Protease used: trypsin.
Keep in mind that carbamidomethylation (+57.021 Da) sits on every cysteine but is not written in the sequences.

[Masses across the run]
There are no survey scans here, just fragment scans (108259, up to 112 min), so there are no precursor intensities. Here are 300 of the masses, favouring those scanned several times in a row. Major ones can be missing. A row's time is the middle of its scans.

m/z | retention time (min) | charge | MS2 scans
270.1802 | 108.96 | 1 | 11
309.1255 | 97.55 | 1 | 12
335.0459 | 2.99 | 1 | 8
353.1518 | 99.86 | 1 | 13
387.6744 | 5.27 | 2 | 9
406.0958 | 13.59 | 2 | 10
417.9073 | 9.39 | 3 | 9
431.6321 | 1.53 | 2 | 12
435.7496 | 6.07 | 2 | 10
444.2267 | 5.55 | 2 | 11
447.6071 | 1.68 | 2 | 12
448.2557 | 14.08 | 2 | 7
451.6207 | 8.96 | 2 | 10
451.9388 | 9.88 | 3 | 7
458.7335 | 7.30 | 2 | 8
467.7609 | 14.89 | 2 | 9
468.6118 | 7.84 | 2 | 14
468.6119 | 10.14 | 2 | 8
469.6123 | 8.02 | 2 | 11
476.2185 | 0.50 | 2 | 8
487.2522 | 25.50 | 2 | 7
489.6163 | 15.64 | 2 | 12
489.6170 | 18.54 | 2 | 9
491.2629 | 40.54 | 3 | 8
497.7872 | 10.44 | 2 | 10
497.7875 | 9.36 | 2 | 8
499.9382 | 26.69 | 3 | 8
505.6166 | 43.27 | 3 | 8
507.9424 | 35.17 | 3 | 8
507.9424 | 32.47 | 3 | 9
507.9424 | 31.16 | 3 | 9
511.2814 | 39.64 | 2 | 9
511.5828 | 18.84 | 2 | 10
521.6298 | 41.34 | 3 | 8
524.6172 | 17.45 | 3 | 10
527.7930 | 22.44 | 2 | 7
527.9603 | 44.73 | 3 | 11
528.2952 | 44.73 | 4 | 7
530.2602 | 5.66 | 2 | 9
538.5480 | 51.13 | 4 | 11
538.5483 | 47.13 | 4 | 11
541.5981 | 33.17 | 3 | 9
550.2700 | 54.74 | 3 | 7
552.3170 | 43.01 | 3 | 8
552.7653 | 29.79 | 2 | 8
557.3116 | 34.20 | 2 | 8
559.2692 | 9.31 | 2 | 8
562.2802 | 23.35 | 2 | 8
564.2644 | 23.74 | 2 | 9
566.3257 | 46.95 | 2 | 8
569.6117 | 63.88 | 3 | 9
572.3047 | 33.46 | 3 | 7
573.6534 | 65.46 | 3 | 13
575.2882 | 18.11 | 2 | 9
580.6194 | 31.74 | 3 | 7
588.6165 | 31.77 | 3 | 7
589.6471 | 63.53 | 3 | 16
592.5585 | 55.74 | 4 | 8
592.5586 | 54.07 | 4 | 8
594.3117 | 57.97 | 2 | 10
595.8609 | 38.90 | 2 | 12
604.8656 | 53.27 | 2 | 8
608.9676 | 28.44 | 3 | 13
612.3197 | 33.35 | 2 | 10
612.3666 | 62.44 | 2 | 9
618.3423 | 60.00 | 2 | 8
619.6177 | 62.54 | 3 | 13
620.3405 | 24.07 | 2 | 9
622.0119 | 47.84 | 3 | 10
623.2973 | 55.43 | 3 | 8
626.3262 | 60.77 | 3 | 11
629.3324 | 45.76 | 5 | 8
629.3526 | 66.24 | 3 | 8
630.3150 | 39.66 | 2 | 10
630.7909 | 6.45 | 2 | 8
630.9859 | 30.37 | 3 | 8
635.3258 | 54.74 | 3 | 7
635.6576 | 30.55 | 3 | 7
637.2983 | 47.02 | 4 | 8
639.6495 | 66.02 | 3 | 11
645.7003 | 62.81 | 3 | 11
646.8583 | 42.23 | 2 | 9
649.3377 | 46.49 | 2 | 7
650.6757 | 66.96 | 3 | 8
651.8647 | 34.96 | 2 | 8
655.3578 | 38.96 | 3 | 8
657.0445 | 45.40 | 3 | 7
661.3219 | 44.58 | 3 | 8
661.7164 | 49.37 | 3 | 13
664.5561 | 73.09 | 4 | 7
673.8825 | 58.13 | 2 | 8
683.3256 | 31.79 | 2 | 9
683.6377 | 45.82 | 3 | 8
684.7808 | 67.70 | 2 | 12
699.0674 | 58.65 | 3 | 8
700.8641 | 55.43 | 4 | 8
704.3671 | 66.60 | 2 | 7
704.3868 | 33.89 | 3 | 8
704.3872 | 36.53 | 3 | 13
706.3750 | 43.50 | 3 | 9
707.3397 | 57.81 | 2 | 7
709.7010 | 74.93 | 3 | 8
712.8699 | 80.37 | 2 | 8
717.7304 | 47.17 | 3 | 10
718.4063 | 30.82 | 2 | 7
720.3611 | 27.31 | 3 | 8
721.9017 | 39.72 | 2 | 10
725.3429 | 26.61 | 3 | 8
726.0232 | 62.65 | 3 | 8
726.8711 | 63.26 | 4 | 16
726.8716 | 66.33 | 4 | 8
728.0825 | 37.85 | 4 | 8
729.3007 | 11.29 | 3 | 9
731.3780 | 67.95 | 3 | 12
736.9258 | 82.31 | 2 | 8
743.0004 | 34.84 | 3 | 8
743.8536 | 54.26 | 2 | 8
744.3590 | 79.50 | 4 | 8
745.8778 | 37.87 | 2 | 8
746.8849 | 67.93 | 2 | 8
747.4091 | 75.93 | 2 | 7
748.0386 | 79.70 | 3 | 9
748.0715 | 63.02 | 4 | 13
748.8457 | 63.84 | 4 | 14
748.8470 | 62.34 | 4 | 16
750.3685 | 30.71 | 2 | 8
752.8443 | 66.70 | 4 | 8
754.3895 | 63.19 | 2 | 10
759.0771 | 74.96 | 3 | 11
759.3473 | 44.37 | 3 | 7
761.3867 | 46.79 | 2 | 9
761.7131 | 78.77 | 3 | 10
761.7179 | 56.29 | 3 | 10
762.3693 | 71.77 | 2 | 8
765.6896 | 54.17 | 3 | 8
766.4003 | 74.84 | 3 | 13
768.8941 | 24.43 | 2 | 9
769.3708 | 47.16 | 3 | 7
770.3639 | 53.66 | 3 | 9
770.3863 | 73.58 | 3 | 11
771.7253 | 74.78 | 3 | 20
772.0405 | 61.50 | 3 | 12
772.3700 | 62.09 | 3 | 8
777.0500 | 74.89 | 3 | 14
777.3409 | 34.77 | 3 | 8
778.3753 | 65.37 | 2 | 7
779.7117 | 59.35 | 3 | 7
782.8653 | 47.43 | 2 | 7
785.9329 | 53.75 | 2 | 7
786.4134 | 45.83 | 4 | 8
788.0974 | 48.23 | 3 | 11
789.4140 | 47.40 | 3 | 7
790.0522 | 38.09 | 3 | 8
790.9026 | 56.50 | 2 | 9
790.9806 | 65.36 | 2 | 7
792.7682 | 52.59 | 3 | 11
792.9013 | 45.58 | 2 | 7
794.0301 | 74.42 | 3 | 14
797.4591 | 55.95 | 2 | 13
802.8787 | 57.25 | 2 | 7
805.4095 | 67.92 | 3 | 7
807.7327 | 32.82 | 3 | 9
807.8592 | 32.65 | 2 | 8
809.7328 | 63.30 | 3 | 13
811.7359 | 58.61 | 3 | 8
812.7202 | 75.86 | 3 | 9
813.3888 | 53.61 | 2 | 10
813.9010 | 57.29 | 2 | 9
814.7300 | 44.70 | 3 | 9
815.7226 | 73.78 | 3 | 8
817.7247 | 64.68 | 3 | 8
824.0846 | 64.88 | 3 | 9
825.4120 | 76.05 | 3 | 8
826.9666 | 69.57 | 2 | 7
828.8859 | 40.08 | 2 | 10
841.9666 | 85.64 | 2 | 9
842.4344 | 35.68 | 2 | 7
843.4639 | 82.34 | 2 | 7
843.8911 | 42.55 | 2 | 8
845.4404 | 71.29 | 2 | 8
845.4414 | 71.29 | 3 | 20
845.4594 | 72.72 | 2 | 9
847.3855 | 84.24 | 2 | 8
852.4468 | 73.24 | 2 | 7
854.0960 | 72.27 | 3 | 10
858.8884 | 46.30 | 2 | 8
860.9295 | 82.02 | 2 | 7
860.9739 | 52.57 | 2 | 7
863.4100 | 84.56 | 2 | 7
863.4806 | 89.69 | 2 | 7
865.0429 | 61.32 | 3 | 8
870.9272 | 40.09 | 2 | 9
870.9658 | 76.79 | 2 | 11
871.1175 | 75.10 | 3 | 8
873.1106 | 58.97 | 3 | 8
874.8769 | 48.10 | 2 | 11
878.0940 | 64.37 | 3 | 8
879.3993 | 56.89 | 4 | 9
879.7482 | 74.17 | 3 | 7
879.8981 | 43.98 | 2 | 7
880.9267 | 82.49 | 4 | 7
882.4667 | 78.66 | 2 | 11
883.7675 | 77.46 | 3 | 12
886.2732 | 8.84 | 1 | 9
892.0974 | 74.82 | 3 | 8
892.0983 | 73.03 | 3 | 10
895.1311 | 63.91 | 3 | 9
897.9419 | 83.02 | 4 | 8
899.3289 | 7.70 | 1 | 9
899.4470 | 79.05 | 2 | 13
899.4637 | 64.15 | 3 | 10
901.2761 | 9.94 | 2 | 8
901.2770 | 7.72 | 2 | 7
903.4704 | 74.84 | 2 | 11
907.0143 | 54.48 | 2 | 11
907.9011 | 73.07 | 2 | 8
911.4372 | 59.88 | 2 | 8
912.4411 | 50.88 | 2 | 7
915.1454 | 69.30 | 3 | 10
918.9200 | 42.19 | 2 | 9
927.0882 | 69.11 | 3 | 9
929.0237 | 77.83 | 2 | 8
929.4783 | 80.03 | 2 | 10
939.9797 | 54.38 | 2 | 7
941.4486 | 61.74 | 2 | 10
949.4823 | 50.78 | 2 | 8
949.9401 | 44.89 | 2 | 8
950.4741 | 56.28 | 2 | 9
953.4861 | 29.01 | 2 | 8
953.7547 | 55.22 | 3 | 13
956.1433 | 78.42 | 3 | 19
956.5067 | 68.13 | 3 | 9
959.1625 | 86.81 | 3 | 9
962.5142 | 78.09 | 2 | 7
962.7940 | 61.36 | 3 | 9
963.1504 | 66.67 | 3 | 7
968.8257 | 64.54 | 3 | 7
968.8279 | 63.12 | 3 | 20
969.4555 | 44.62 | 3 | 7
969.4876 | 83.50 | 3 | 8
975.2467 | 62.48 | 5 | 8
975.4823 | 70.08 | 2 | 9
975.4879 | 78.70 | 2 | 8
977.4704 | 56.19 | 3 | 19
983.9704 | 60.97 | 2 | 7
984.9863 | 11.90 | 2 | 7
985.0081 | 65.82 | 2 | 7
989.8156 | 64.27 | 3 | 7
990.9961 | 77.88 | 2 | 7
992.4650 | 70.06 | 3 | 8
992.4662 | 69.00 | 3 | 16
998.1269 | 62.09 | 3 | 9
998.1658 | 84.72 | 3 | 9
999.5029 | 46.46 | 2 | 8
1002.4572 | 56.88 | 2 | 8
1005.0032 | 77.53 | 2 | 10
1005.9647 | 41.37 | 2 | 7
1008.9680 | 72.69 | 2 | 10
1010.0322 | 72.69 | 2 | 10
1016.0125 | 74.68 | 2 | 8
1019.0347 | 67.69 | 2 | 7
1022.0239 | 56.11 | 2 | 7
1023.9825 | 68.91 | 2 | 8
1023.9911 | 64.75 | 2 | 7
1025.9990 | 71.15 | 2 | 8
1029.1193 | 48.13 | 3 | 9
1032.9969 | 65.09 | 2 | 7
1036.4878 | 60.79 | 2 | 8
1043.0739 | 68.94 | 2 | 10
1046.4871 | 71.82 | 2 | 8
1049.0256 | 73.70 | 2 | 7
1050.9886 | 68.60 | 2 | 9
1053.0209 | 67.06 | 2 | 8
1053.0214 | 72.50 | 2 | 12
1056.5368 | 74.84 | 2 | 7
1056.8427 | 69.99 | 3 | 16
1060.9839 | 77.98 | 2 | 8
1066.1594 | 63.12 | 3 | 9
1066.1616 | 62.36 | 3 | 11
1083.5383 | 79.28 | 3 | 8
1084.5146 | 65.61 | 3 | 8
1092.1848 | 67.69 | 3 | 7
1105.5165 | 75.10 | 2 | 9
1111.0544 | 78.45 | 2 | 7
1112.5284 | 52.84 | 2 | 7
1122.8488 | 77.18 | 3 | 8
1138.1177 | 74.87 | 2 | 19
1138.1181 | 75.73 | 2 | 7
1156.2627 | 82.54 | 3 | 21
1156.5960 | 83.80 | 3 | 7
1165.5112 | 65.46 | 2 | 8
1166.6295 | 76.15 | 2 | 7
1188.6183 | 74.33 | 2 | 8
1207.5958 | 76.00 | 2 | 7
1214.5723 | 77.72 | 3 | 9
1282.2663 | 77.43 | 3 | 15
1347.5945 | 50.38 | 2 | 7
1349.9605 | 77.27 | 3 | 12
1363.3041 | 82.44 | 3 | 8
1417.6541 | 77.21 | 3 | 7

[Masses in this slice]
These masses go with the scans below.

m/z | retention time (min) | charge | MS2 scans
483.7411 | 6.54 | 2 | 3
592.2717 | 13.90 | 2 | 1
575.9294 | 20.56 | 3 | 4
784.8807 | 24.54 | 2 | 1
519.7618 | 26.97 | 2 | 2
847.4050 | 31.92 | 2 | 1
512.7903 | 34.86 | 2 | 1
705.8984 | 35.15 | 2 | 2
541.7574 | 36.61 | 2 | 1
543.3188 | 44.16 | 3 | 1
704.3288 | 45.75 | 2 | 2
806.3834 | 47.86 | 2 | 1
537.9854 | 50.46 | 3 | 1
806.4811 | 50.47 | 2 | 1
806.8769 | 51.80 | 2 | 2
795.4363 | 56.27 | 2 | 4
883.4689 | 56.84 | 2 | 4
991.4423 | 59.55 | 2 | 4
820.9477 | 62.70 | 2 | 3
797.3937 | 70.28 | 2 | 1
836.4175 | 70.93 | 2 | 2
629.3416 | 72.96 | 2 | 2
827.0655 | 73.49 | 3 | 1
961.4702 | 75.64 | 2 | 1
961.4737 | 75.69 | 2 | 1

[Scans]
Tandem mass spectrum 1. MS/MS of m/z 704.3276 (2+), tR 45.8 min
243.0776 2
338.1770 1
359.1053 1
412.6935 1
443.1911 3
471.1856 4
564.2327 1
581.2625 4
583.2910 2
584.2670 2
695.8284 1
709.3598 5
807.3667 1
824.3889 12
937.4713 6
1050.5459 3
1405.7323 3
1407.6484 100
Peak annotations:
mz,ion
338.1770,y2 +YR
581.2625,y4 +NE
709.3598,y5 +K
824.3889,y6 +D
412.6935,y6++
937.4713,y7 +L
1050.5459,y8 +L
583.2910,y9++ +D
243.0776,b2 +[-17.0265]-QM
471.1856,b4 +DL
584.2670,b5 +L
564.2327,y4-NH3
807.3667,y6-NH3
443.1911,a4
1407.6484,p
Top candidate: [-17.0265]-QMDLLDKNEYR (firm, 99%)

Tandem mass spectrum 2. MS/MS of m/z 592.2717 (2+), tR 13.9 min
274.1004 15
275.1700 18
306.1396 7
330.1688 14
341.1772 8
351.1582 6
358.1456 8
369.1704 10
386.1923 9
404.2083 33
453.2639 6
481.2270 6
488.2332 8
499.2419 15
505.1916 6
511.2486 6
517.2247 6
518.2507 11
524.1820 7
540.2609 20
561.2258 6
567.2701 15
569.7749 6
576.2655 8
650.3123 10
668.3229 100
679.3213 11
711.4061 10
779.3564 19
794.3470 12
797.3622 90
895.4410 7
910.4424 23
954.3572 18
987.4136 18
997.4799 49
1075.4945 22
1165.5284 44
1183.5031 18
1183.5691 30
Peak annotations:
mz,ion
275.1700,y3 +AGK
404.2083,y4 +E
567.2701,y5 +Y
668.3229,y6 +T
797.3622,y7 +E
910.4424,y8 +L
997.4799,y9 +S
499.2419,y9++
274.1004,b3 +GES
650.3123,y6-H2O
779.3564,y7-H2O
369.1704,b4-H2O
Top candidate: GESLETYEAGK (firm, 99%)

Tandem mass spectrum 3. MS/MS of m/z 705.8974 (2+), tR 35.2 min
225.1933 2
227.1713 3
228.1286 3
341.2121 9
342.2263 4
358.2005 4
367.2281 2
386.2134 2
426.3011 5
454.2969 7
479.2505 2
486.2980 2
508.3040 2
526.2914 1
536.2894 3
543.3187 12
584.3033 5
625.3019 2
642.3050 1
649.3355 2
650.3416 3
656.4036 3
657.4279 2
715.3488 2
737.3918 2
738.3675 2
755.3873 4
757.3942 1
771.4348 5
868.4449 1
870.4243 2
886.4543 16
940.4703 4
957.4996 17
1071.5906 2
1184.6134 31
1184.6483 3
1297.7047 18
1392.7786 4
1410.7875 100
Peak annotations:
mz,ion
358.2005,y3 +NPK
486.2980,y4 +K
543.3187,y5 +G
656.4036,y6 +I
771.4348,y7 +D
386.2134,y7++
886.4543,y8 +D
957.4996,y9 +A
479.2505,y9++
1184.6134,y11 +NL
1297.7047,y12 +L
227.1713,b2 +LL
341.2121,b3 +N
454.2969,b4 +L
755.3873,b7 +ADD
526.2914,y5-NH3
868.4449,y8-H2O
940.4703,y9-NH3
584.3033,y11-NH3++
508.3040,b5-NH3
738.3675,b7-NH3
426.3011,a4
1410.7875,p
Top candidate: LLNLADDIGKNPK (firm, 99%)

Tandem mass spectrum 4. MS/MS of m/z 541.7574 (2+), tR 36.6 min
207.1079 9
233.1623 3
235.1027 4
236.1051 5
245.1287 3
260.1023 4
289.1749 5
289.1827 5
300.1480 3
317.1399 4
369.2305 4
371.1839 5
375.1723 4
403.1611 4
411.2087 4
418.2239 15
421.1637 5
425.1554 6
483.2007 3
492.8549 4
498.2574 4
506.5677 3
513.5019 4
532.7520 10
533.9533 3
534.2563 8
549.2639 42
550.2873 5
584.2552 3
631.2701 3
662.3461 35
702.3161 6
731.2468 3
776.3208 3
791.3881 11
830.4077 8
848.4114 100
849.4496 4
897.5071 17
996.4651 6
Peak annotations:
mz,ion
289.1827,y3 +AAK
418.2239,y4 +E
549.2639,y5 +M
662.3461,y6 +L
848.4114,y8 +AD
235.1027,b2 +FS
421.1637,b4 +AD
534.2563,b5 +L
830.4077,y8-H2O
403.1611,b4-H2O
776.3208,b7-H2O
207.1079,a2
532.7520,p-H2O++
245.1287,internal-LM
Top candidate: FSADLMEAAK (firm, 99%)

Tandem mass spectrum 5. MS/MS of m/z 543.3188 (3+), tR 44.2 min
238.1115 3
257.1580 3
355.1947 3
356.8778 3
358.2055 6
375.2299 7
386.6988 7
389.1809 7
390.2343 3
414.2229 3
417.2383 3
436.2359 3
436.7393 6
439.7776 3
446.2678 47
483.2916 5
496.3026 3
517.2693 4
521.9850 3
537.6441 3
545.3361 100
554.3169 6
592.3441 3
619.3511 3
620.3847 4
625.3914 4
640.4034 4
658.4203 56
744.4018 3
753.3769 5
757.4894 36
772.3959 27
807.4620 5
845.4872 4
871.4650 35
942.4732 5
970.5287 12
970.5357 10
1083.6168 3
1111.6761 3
Peak annotations:
mz,ion
375.2299,y3 +TVR
446.2678,y4 +A
545.3361,y5 +V
658.4203,y6 +I
757.4894,y7 +V
1111.6761,y11
620.3847,y12++ +K
389.1809,b4
517.2693,b5 +K
772.3959,b8 +PSA
386.6988,b8++
871.4650,b9 +V
436.2359,b9++
970.5357,b10 +V
1083.6168,b11 +I
257.1580,y2-NH3
358.2055,y3-NH3
640.4034,y6-H2O
807.4620,b9-CH4SO
744.4018,a8
521.9850,p-CH4SO+++
537.6441,p-NH3+++
355.1947,internal-PSAV
Top candidate: M[+15.9949]AGLKPSAVVIVATVR (firm, 99%)

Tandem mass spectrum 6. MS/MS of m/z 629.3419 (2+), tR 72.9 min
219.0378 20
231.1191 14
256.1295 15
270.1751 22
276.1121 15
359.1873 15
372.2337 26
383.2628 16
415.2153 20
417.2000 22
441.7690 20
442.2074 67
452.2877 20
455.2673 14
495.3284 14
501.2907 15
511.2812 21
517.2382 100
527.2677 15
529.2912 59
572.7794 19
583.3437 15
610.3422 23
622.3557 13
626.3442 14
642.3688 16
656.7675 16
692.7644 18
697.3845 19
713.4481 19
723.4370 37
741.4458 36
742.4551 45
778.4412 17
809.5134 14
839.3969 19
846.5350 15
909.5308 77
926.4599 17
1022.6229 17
Peak annotations:
mz,ion
517.2382,y5
270.1751,b3 +VIG
383.2628,b4 +L
741.4458,b8
909.5308,b10 +PA
1022.6229,b11 +I
452.2877,b5-H2O
610.3422,b7-H2O
723.4370,b8-H2O
713.4481,a8
359.1873,internal-LSSA
442.2074,internal-PAIC
Top candidate: VIGLSSALPAICG (fair, 80%)

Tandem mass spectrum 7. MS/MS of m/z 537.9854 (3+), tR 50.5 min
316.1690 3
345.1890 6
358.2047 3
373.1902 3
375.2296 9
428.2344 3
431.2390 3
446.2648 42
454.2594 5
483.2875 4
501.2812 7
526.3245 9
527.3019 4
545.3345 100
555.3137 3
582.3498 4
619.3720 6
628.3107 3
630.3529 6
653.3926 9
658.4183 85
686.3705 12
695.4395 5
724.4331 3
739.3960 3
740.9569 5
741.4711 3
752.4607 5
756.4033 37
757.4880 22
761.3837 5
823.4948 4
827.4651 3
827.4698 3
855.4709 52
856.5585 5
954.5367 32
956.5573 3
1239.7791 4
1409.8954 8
Compared with scan 5, the neutral mass is about 16.00 Da lighter. Shared peaks include scan 5's y3, y4, y5, y6 and y7. Moved by the same mass, divided by the ion's charge: scan 5's b4 to 373.1902, b5 to 501.2812, b8 to 756.4033, b9 to 855.4709, b9++ to 428.2344.
Peak annotations:
mz,ion
375.2296,y3 +TVR
446.2648,y4 +A
545.3345,y5 +V
658.4183,y6 +I
757.4880,y7 +V
856.5585,y8 +V
1239.7791,y12
1409.8954,y14 +GL
740.9569,y15++ +A
373.1902,b4
501.2812,b5 +K
756.4033,b8 +PSA
855.4709,b9 +V
428.2344,b9++
954.5367,b10 +V
619.3720,b13++ +IVA
358.2047,y3-NH3
827.4698,a9
454.2594,internal-PSAVV
Top candidate: MAGLKPSAVVIVATVR (firm, 99%)

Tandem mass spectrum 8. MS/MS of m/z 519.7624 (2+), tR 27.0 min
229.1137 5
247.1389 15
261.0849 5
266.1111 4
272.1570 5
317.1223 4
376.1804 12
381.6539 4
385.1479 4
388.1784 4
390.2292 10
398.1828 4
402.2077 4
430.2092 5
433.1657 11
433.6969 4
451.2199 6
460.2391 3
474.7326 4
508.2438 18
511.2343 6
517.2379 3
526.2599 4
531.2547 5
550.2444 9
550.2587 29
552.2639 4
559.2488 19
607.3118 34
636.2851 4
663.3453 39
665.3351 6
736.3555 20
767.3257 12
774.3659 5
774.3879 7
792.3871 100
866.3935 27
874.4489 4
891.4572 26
Peak annotations:
mz,ion
390.2292,y4
550.2587,y5 +C
663.3453,y6 +L
792.3871,y7 +E
891.4572,y8 +V
247.1389,b2 +FV
376.1804,b3 +E
774.3879,y7-H2O
388.1784,y7-NH3++
317.1223,internal-CGV
430.2092,internal-LCGV
Top candidate: FVELCGVSK (firm, 99%)

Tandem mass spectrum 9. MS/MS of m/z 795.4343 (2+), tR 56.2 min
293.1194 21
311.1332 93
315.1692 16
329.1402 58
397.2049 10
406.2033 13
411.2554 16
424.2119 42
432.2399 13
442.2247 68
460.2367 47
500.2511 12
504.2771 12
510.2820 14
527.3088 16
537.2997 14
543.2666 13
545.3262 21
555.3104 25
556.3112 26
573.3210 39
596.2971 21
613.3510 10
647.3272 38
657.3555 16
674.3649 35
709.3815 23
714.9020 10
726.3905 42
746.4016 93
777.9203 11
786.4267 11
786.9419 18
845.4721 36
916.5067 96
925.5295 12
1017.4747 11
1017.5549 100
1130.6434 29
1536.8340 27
Peak annotations:
mz,ion
647.3272,y6
746.4016,y7 +V
845.4721,y8 +V
916.5067,y9 +A
1017.5549,y10 +T
1130.6434,y11 +L
460.2367,b5
573.3210,b6 +L
674.3649,b7 +T
613.3510,y12-H2O++
714.9020,y14-NH3++
329.1402,b4-H2O
442.2247,b5-H2O
555.3104,b6-H2O
925.5295,b10-H2O
545.3262,a6
786.4267,p-H2O++
Top candidate: GSTTILTAVVEGNVTK (good, 90%)

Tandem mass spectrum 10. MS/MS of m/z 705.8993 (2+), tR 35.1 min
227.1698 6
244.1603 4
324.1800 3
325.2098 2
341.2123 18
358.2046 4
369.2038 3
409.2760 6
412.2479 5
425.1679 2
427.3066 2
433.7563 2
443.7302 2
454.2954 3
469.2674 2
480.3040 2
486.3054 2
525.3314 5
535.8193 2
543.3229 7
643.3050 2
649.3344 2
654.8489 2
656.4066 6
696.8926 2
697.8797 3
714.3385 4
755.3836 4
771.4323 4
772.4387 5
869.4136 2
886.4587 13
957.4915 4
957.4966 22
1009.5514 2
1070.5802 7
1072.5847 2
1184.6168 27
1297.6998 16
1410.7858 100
Same precursor as scan 3 and at about the same time. Recurring here: that scan's y4, y5, y6, y7, y8, y9, y11 and y12.
Peak annotations:
mz,ion
244.1603,y2 +PK
358.2046,y3 +N
486.3054,y4 +K
543.3229,y5 +G
656.4066,y6 +I
771.4323,y7 +D
886.4587,y8 +D
443.7302,y8++
957.4966,y9 +A
1070.5802,y10 +L
1184.6168,y11 +N
1297.6998,y12 +L
227.1698,b2 +LL
341.2123,b3 +N
454.2954,b4 +L
525.3314,b5 +A
755.3836,b7 +DD
469.2674,y4-NH3
869.4136,y8-NH3
696.8926,p-H2O++
1410.7858,p
Top candidate: LLNLADDIGKNPK (firm, 99%)

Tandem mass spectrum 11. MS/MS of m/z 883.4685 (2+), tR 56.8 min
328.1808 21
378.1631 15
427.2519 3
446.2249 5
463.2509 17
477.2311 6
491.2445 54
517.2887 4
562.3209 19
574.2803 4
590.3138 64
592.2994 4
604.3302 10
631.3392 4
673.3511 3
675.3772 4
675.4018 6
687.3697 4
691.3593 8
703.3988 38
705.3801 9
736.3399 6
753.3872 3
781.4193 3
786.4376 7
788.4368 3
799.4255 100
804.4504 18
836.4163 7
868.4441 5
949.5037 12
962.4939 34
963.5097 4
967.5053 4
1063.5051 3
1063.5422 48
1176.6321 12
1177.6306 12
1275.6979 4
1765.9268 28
Peak annotations:
mz,ion
517.2887,y4
631.3392,y5 +N
799.4255,y7 +PA
962.4939,y8 +Y
1063.5422,y9 +T
1176.6321,y10 +I
1275.6979,y11 +V
328.1808,b3 +LVD
491.2445,b4 +Y
590.3138,b5 +V
703.3988,b6 +I
804.4504,b7 +T
967.5053,b8 +Y
781.4193,y7-H2O
786.4376,b7-H2O
949.5037,b8-H2O
463.2509,a4
562.3209,a5
675.4018,a6
1765.9268,p
378.1631,internal-VDY
477.2311,internal-VDYV
1177.6306,y10 iso1
Top candidate: LVDYVITYPANEQLK (firm, 99%)

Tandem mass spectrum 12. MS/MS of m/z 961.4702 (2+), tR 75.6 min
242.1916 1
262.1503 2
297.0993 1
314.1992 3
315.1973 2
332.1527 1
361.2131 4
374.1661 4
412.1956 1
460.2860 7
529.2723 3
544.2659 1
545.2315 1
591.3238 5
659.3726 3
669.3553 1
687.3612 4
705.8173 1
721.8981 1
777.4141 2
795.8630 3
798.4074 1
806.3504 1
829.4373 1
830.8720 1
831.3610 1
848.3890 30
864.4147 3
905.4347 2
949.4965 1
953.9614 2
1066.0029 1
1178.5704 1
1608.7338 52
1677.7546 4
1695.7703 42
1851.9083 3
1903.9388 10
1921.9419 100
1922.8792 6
Peak annotations:
mz,ion
262.1503,y2 +SR
361.2131,y3 +V
460.2860,y4 +V
591.3238,y5 +M
777.4141,y6 +W
949.4965,y8 +TA
1178.5704,y10 +ND
1608.7338,y14
1695.7703,y15 +S
848.3890,y15++
687.3612,b6
795.8630,y14-H2O++
1677.7546,y15-H2O
669.3553,b6-H2O
659.3726,a6
1921.9419,p
374.1661,internal-PFE
545.2315,internal-PFEGN
Top candidate: ILSPFEGNDTAWMVVSR (firm, 99%)

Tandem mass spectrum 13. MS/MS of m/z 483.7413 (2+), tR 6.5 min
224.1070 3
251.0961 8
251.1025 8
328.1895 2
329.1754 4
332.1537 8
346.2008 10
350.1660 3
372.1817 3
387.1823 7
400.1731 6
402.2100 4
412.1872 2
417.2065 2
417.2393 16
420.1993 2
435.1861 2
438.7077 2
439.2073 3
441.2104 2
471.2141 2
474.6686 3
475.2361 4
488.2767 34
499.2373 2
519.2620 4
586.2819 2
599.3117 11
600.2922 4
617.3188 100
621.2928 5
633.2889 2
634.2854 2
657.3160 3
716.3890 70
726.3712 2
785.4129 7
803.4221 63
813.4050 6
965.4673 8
Peak annotations:
mz,ion
488.2767,y4
617.3188,y5 +E
716.3890,y6 +V
803.4221,y7 +S
402.2100,y7++
251.1025,b2 +YS
350.1660,b3 +V
599.3117,y5-H2O
600.2922,y5-NH3
785.4129,y7-H2O
332.1537,b3-H2O
475.2361,p-NH3++
471.2141,internal-ENNL
Top candidate: YSVENNLK (fair, 80%)

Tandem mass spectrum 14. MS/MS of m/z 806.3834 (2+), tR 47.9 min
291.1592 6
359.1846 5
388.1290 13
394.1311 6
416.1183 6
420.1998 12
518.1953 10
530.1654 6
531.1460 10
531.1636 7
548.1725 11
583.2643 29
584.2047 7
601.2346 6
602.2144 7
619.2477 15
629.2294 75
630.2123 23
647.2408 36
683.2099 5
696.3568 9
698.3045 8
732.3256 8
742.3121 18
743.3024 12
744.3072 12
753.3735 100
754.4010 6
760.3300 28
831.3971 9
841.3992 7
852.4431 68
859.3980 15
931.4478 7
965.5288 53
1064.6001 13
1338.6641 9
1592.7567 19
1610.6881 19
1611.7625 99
Peak annotations:
mz,ion
583.2643,y5
696.3568,y6 +L
753.3735,y7 +G
852.4431,y8 +V
965.5288,y9 +I
1064.6001,y10 +V
1338.6641,y12 +CN
548.1725,b5
647.2408,b6 +V
760.3300,b7 +I
859.3980,b8 +V
416.1183,b4-H2O
530.1654,b5-H2O
531.1460,b5-NH3
629.2294,b6-H2O
630.2123,b6-NH3
742.3121,b7-H2O
743.3024,b7-NH3
841.3992,b8-H2O
619.2477,a6
831.3971,a8
1611.7625,p
Top candidate: ESGCNVIVGLYEGSK (firm, 99%)

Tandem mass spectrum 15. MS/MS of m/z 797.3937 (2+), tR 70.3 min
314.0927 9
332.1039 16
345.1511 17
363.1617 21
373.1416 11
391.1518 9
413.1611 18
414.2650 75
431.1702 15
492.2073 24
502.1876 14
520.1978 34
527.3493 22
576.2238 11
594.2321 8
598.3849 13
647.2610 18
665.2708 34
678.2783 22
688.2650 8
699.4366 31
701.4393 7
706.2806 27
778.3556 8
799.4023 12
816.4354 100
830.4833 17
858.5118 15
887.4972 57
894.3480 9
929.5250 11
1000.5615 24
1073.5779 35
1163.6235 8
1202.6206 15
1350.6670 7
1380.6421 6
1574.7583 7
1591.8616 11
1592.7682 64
Peak annotations:
mz,ion
816.4354,y7
929.5250,y8 +L
1000.5615,y9 +A
1163.6235,y10 +Y
332.1039,b3 +DDT
431.1702,b4 +V
594.2321,b5 +Y
665.2708,b6 +A
778.3556,b7 +L
799.4023,y7-NH3
314.0927,b3-H2O
413.1611,b4-H2O
576.2238,b5-H2O
647.2610,b6-H2O
Top candidate: DDTVYALPILASCR (good, 90%)

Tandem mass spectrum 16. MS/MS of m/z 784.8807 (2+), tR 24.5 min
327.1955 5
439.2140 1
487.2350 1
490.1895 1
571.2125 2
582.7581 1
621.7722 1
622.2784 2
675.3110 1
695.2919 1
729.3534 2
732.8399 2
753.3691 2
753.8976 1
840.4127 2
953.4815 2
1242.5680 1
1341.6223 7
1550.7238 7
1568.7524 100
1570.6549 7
Peak annotations:
mz,ion
439.2140,y3 +YEK
753.3691,y6 +GKE
840.4127,y7 +S
953.4815,y8 +I
1242.5680,y10 +CE
621.7722,y10++
1341.6223,y11 +V
327.1955,b3 +NLV
487.2350,b4 +C
729.3534,b6 +EI
1568.7524,p
Top candidate: NLVCEISGKEYEK (good, 90%)

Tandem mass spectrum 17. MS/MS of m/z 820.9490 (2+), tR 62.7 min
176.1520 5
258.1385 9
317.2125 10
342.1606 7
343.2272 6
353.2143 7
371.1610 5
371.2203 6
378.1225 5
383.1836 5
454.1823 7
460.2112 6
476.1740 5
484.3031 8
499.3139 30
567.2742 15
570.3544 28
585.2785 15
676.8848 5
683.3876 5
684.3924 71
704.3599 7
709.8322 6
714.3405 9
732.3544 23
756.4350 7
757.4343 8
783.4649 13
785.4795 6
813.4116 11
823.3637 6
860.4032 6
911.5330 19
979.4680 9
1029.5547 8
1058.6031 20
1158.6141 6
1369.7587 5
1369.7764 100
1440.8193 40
Peak annotations:
mz,ion
499.3139,y5
570.3544,y6 +A
756.4350,y7 +W
683.3876,y13-H2O++
353.2143,b4-H2O
Top candidate: TVGLIENGTWAPLAAK (tentative, 60%)
Probable co-eluting peptide: SDAPTLFQVNGPVGLK/2 at m/z 821.94, with b7 732.3544, y9 911.5330, y10 1058.6031, y13 1369.7764, y14 1440.8193

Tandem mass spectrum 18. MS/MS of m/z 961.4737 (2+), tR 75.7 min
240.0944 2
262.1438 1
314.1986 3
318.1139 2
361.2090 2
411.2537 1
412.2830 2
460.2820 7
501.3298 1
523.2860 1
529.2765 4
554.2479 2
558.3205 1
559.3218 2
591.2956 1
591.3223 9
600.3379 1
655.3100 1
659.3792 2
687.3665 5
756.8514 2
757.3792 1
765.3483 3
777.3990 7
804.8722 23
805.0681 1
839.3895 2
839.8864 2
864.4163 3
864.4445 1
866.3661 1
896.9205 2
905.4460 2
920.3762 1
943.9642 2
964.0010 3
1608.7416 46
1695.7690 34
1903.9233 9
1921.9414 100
The same precursor as scan 12 and at about the same time. Recurring here: scan 12's b6, y2, y3, y4, y5, y6, y14 and y15.
Peak annotations:
mz,ion
262.1438,y2 +SR
361.2090,y3 +V
460.2820,y4 +V
591.3223,y5 +M
777.3990,y6 +W
1608.7416,y14
804.8722,y14++
1695.7690,y15 +S
314.1986,b3 +ILS
411.2537,b4 +P
558.3205,b5 +F
687.3665,b6 +E
839.3895,y15-H2O++
839.8864,y15-NH3++
Top candidate: ILSPFEGNDTAWMVVSR (firm, 99%)

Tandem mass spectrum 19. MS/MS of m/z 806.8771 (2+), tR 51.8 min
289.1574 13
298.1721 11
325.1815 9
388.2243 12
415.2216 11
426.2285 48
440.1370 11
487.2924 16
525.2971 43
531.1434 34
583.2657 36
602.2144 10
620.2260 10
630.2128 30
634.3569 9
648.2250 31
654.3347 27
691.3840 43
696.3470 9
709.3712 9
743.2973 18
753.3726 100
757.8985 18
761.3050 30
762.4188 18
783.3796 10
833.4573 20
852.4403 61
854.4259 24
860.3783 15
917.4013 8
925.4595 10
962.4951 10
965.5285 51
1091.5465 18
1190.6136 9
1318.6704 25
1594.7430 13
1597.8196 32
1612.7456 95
Compared with scan 14, the neutral mass is about 0.99 Da heavier. Recurring here: that scan's y5, y6, y7, y8 and y9. Shifted by that mass: scan 14's b6 to 648.2250, b7 to 761.3050, b8 to 860.3783.
Peak annotations:
mz,ion
583.2657,y5
696.3470,y6 +L
753.3726,y7 +G
852.4403,y8 +V
965.5285,y9 +I
648.2250,b6
761.3050,b7 +I
860.3783,b8 +V
917.4013,b9 +G
531.1434,b5-H2O
630.2128,b6-H2O
743.2973,b7-H2O
620.2260,a6
1612.7456,p
Top candidate: ESGCN[+0.9840]VIVGLYEGSK (good, 85%)

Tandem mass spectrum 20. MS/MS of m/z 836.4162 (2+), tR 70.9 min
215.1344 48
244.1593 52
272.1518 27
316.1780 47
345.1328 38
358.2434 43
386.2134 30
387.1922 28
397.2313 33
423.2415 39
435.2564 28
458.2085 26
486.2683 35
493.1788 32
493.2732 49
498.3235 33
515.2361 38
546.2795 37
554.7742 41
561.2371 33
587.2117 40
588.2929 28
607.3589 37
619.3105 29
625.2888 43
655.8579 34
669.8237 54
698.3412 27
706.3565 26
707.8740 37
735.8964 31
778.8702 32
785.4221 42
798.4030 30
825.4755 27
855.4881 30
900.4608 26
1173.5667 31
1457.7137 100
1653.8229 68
Peak annotations:
mz,ion
493.2732,y5
554.7742,y10++
1457.7137,y13 +TFT
669.8237,y12-H2O++
Top candidate: TLTFTCDNILAFGAK (tentative, 60%)

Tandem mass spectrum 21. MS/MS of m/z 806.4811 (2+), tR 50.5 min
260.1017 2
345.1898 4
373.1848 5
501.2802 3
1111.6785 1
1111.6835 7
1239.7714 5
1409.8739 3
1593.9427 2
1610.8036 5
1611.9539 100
The same neutral mass as scan 7, in a different charge state and at about the same time. Shared peaks include that scan's b4, b5, y12 and y14.
Peak annotations:
mz,ion
1111.6835,y11
1239.7714,y12 +K
1409.8739,y14 +GL
260.1017,b3 +MAG
373.1848,b4 +L
501.2802,b5 +K
345.1898,a4
1611.9539,p
Top candidate: MAGLKPSAVVIVATVR (good, 90%)

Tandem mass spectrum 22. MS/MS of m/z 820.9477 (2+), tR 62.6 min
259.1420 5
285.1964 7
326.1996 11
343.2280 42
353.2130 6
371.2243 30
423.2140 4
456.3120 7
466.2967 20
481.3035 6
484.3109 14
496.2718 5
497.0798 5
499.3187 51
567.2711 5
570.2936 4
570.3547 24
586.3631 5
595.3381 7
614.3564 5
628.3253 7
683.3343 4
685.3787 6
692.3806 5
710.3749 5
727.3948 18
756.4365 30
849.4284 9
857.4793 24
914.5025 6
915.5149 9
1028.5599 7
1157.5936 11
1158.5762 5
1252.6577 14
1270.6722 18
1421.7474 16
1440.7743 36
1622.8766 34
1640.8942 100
Peak annotations:
mz,ion
499.3187,y5
570.3547,y6 +A
756.4365,y7 +W
857.4793,y8 +T
914.5025,y9 +G
1028.5599,y10 +N
1157.5936,y11 +E
1270.6722,y12 +I
692.3806,y13++ +L
1440.7743,y14 +G
371.2243,b4
484.3109,b5 +I
727.3948,b7 +EN
570.2936,y11-H2O++
1252.6577,y12-H2O
353.2130,b4-H2O
466.2967,b5-H2O
595.3381,b6-H2O
710.3749,b7-NH3
456.3120,a5
1640.8942,p
Top candidate: TVGLIENGTWAPLAAK (firm, 99%)

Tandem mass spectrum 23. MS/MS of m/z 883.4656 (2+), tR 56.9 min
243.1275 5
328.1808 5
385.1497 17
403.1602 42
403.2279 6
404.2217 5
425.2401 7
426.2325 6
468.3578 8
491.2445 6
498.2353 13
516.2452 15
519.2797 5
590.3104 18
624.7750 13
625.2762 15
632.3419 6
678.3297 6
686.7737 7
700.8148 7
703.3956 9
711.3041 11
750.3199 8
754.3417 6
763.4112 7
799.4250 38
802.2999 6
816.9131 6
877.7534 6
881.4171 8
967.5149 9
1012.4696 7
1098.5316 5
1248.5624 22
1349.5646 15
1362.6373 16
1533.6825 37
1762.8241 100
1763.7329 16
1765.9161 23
Same precursor as scan 11 and at about the same time. Recurring here: that scan's b3, b4, b5, b6, b8 and y7.
Peak annotations:
mz,ion
799.4250,y7
328.1808,b3 +LVD
491.2445,b4 +Y
590.3104,b5 +V
703.3956,b6 +I
967.5149,b8 +TY
1765.9161,p
Top candidate: LVDYVITYPANEQLK (good, 90%)

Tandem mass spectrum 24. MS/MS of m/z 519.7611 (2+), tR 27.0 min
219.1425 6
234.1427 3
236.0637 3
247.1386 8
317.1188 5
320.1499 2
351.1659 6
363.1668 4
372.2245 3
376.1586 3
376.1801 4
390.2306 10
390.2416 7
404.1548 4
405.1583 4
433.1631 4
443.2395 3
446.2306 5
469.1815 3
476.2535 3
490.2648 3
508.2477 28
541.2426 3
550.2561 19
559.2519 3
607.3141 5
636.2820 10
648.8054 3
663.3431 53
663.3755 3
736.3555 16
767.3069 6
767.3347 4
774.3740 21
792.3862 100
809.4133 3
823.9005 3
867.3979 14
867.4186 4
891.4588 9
Same precursor as scan 8 and at about the same time. The peaks in common include scan 8's b2, b3, y4, y5, y6, y7 and y8.
Peak annotations:
mz,ion
234.1427,y2 +SK
390.2306,y4 +GV
550.2561,y5 +C
663.3431,y6 +L
792.3862,y7 +E
891.4588,y8 +V
446.2306,y8++
247.1386,b2 +FV
376.1801,b3 +E
372.2245,y4-H2O
774.3740,y7-H2O
404.1548,internal-CGVS
Top candidate: FVELCGVSK (firm, 99%)

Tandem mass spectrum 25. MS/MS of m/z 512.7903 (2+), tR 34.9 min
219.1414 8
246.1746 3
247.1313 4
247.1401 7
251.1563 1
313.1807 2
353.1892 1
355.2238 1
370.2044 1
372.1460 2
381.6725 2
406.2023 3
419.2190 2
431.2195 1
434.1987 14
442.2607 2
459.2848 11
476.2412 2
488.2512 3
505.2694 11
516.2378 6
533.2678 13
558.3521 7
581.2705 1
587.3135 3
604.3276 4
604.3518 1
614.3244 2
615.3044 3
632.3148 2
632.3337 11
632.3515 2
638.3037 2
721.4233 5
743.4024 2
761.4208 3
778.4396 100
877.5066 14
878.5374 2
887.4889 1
Peak annotations:
mz,ion
246.1746,y2 +VK
459.2848,y4 +NV
558.3521,y5 +V
721.4233,y6 +Y
778.4396,y7 +G
877.5066,y8 +V
247.1401,b2 +FV
442.2607,y4-NH3
761.4208,y7-NH3
313.1807,internal-VNV
434.1987,internal-GYVN
476.2412,internal-YVNV
Top candidate: FVGYVNVVK (firm, 99%)

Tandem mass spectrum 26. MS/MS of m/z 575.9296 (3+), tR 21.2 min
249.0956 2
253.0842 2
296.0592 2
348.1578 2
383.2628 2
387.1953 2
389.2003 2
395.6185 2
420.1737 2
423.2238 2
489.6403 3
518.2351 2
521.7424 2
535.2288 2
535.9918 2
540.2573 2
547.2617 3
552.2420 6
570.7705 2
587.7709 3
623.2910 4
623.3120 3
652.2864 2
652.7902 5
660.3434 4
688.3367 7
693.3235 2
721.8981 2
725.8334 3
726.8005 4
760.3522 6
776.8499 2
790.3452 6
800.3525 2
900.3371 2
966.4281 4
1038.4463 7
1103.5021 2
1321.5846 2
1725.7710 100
Peak annotations:
mz,ion
423.2238,y3 +FEK
623.3120,y5 +AE
760.3522,y6 +H
1038.4463,y8 +YD
389.2003,b3 +RMT
518.2351,b4 +E
688.3367,b6 +GI
966.4281,b8 +YD
1103.5021,b9 +H
552.2420,b9++
587.7709,b10++ +A
652.2864,b11++ +E
725.8334,b12++ +F
790.3452,b13++ +E
776.8499,y13-NH3++
660.3434,a6
Top candidate: RMTEGIYDHAEFEK (firm, 99%)

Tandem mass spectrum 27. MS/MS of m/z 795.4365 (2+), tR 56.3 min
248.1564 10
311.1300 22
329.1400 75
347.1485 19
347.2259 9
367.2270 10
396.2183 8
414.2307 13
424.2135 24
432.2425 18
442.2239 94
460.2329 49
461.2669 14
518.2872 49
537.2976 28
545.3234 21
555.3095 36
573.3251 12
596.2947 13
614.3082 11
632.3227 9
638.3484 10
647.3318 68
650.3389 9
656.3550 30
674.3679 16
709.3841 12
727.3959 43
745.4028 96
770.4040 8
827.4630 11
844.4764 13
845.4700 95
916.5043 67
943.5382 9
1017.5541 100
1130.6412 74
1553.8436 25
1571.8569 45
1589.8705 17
The same precursor as scan 9 and at about the same time. Recurring here: that scan's b5, b6, b7, y6, y8, y9, y10 and y11.
Peak annotations:
mz,ion
248.1564,y2 +TK
347.2259,y3 +V
461.2669,y4 +N
518.2872,y5 +G
647.3318,y6 +E
845.4700,y8 +VV
916.5043,y9 +A
1017.5541,y10 +T
1130.6412,y11 +L
347.1485,b4
460.2329,b5 +I
573.3251,b6 +L
674.3679,b7 +T
745.4028,b8 +A
844.4764,b9 +V
943.5382,b10 +V
827.4630,y8-H2O
414.2307,y8-H2O++
329.1400,b4-H2O
442.2239,b5-H2O
555.3095,b6-H2O
656.3550,b7-H2O
727.3959,b8-H2O
432.2425,a5
545.3234,a6
1589.8705,p
Top candidate: GSTTILTAVVEGNVTK (firm, 99%)

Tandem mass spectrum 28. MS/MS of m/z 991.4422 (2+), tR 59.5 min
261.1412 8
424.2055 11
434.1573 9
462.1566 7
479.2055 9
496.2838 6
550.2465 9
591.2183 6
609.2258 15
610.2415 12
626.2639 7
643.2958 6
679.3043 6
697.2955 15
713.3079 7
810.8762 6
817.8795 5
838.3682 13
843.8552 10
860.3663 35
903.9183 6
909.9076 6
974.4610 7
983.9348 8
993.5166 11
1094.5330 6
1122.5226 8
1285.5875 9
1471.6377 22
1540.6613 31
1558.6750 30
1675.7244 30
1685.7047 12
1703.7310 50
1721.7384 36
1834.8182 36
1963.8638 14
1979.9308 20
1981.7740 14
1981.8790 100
Peak annotations:
mz,ion
261.1412,y2 +LE
424.2055,y3 +Y
626.2639,y5 +DS
697.2955,y6 +A
860.3663,y7 +Y
462.1566,b4
609.2258,b5 +F
1122.5226,b10
1285.5875,b11 +Y
643.2958,b11++
1471.6377,b13 +AD
1558.6750,b14 +S
1721.7384,b15 +Y
1834.8182,b16 +L
679.3043,y6-H2O
591.2183,b5-H2O
1540.6613,b14-H2O
1703.7310,b15-H2O
1981.8790,p
Top candidate: SCDVFKGNTLYADSYLE (firm, 99%)

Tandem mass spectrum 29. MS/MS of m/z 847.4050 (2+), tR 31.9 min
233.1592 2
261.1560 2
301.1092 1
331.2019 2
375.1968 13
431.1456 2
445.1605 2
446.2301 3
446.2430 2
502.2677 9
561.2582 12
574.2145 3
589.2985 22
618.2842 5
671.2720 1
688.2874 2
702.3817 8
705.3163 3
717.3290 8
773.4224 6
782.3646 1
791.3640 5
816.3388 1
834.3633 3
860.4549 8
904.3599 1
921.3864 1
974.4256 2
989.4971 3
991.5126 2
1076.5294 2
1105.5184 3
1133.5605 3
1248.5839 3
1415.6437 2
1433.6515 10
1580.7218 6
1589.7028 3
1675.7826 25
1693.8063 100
Peak annotations:
mz,ion
331.2019,y3 +GVR
502.2677,y5 +GN
589.2985,y6 +S
702.3817,y7 +I
773.4224,y8 +A
860.4549,y9 +S
989.4971,y10 +E
1076.5294,y11 +S
1133.5605,y12 +G
1248.5839,y13 +D
1433.6515,y15 +NA
717.3290,y15++
1580.7218,y16 +F
261.1560,b2 +IF
375.1968,b3 +N
446.2430,b4 +A
561.2582,b5 +D
618.2842,b6 +G
705.3163,b7 +S
834.3633,b8 +E
921.3864,b9 +S
1105.5184,b11 +AI
1415.6437,y15-H2O
782.3646,y16-NH3++
688.2874,b7-NH3
816.3388,b8-H2O
904.3599,b9-NH3
974.4256,b10-H2O
233.1592,a2
1693.8063,p
Top candidate: IFNADGSESAISGNGVR (firm, 99%)

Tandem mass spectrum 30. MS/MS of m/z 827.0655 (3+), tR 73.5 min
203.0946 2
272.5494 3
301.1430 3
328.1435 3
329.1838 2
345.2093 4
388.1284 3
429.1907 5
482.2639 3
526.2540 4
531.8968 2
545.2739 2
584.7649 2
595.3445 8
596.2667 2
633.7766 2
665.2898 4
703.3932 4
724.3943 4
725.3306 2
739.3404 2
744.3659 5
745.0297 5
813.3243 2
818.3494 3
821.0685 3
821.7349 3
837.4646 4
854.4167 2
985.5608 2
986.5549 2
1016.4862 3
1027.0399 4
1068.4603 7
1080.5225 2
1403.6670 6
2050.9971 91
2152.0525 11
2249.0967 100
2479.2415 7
Peak annotations:
mz,ion
345.2093,y3 +PTK
482.2639,y4 +H
595.3445,y5 +L
724.3943,y6 +E
837.4646,y7 +L
2050.9971,y18
2152.0525,y19 +T
2249.0967,y20 +P
328.1435,b3 +TEP
429.1907,b4 +T
526.2540,b5 +P
821.0685,p-H2O+++
Top candidate: TEPTPTFSACFGQAFLELHPTK (good, 90%)

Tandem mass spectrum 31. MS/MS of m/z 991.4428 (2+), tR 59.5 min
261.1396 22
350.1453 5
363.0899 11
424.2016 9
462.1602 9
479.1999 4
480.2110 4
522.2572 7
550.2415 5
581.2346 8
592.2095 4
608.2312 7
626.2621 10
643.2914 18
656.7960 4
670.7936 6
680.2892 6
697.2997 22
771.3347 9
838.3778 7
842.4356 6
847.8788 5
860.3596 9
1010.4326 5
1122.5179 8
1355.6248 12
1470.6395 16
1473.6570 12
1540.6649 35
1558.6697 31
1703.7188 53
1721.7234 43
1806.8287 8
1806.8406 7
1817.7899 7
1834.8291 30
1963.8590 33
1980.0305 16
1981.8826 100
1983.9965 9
The same precursor as scan 28 and at about the same time. Recurring here: that scan's b14, b15, b16, y2, y3, y5, y6 and y7.
Peak annotations:
mz,ion
261.1396,y2 +LE
424.2016,y3 +Y
626.2621,y5 +DS
697.2997,y6 +A
860.3596,y7 +Y
363.0899,b3 +SCD
462.1602,b4 +V
1122.5179,b10
643.2914,b11++ +Y
1558.6697,b14 +ADS
1721.7234,b15 +Y
1834.8291,b16 +L
1355.6248,y12-H2O
1540.6649,b14-H2O
771.3347,b14-NH3++
1703.7188,b15-H2O
1817.7899,b16-NH3
1806.8287,a16
Top candidate: SCDVFKGNTLYADSYLE (firm, 99%)

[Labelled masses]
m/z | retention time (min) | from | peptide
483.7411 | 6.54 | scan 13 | YSVENNLK (uncertain)
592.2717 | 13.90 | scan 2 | GESLETYEAGK
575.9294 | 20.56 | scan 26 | RMTEGIYDHAEFEK
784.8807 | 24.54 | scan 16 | NLVCEISGKEYEK
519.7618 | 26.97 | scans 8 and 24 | FVELCGVSK
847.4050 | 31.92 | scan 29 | IFNADGSESAISGNGVR
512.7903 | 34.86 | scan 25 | FVGYVNVVK
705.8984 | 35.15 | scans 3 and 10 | LLNLADDIGKNPK
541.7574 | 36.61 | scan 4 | FSADLMEAAK
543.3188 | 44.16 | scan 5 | M[+15.9949]AGLKPSAVVIVATVR
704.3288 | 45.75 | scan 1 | [-17.0265]-QMDLLDKNEYR
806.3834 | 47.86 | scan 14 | ESGCNVIVGLYEGSK
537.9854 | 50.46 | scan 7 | MAGLKPSAVVIVATVR
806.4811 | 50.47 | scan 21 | MAGLKPSAVVIVATVR
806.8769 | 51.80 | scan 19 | ESGCN[+0.9840]VIVGLYEGSK
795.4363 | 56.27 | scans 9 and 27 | GSTTILTAVVEGNVTK
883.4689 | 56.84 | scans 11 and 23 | LVDYVITYPANEQLK
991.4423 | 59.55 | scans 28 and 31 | SCDVFKGNTLYADSYLE
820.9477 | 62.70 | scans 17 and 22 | TVGLIENGTWAPLAAK
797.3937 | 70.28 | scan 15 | DDTVYALPILASCR
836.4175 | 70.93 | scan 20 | TLTFTCDNILAFGAK (uncertain)
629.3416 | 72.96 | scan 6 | VIGLSSALPAICG (uncertain)
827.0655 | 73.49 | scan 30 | TEPTPTFSACFGQAFLELHPTK
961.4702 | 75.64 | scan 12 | ILSPFEGNDTAWMVVSR
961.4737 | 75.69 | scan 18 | ILSPFEGNDTAWMVVSR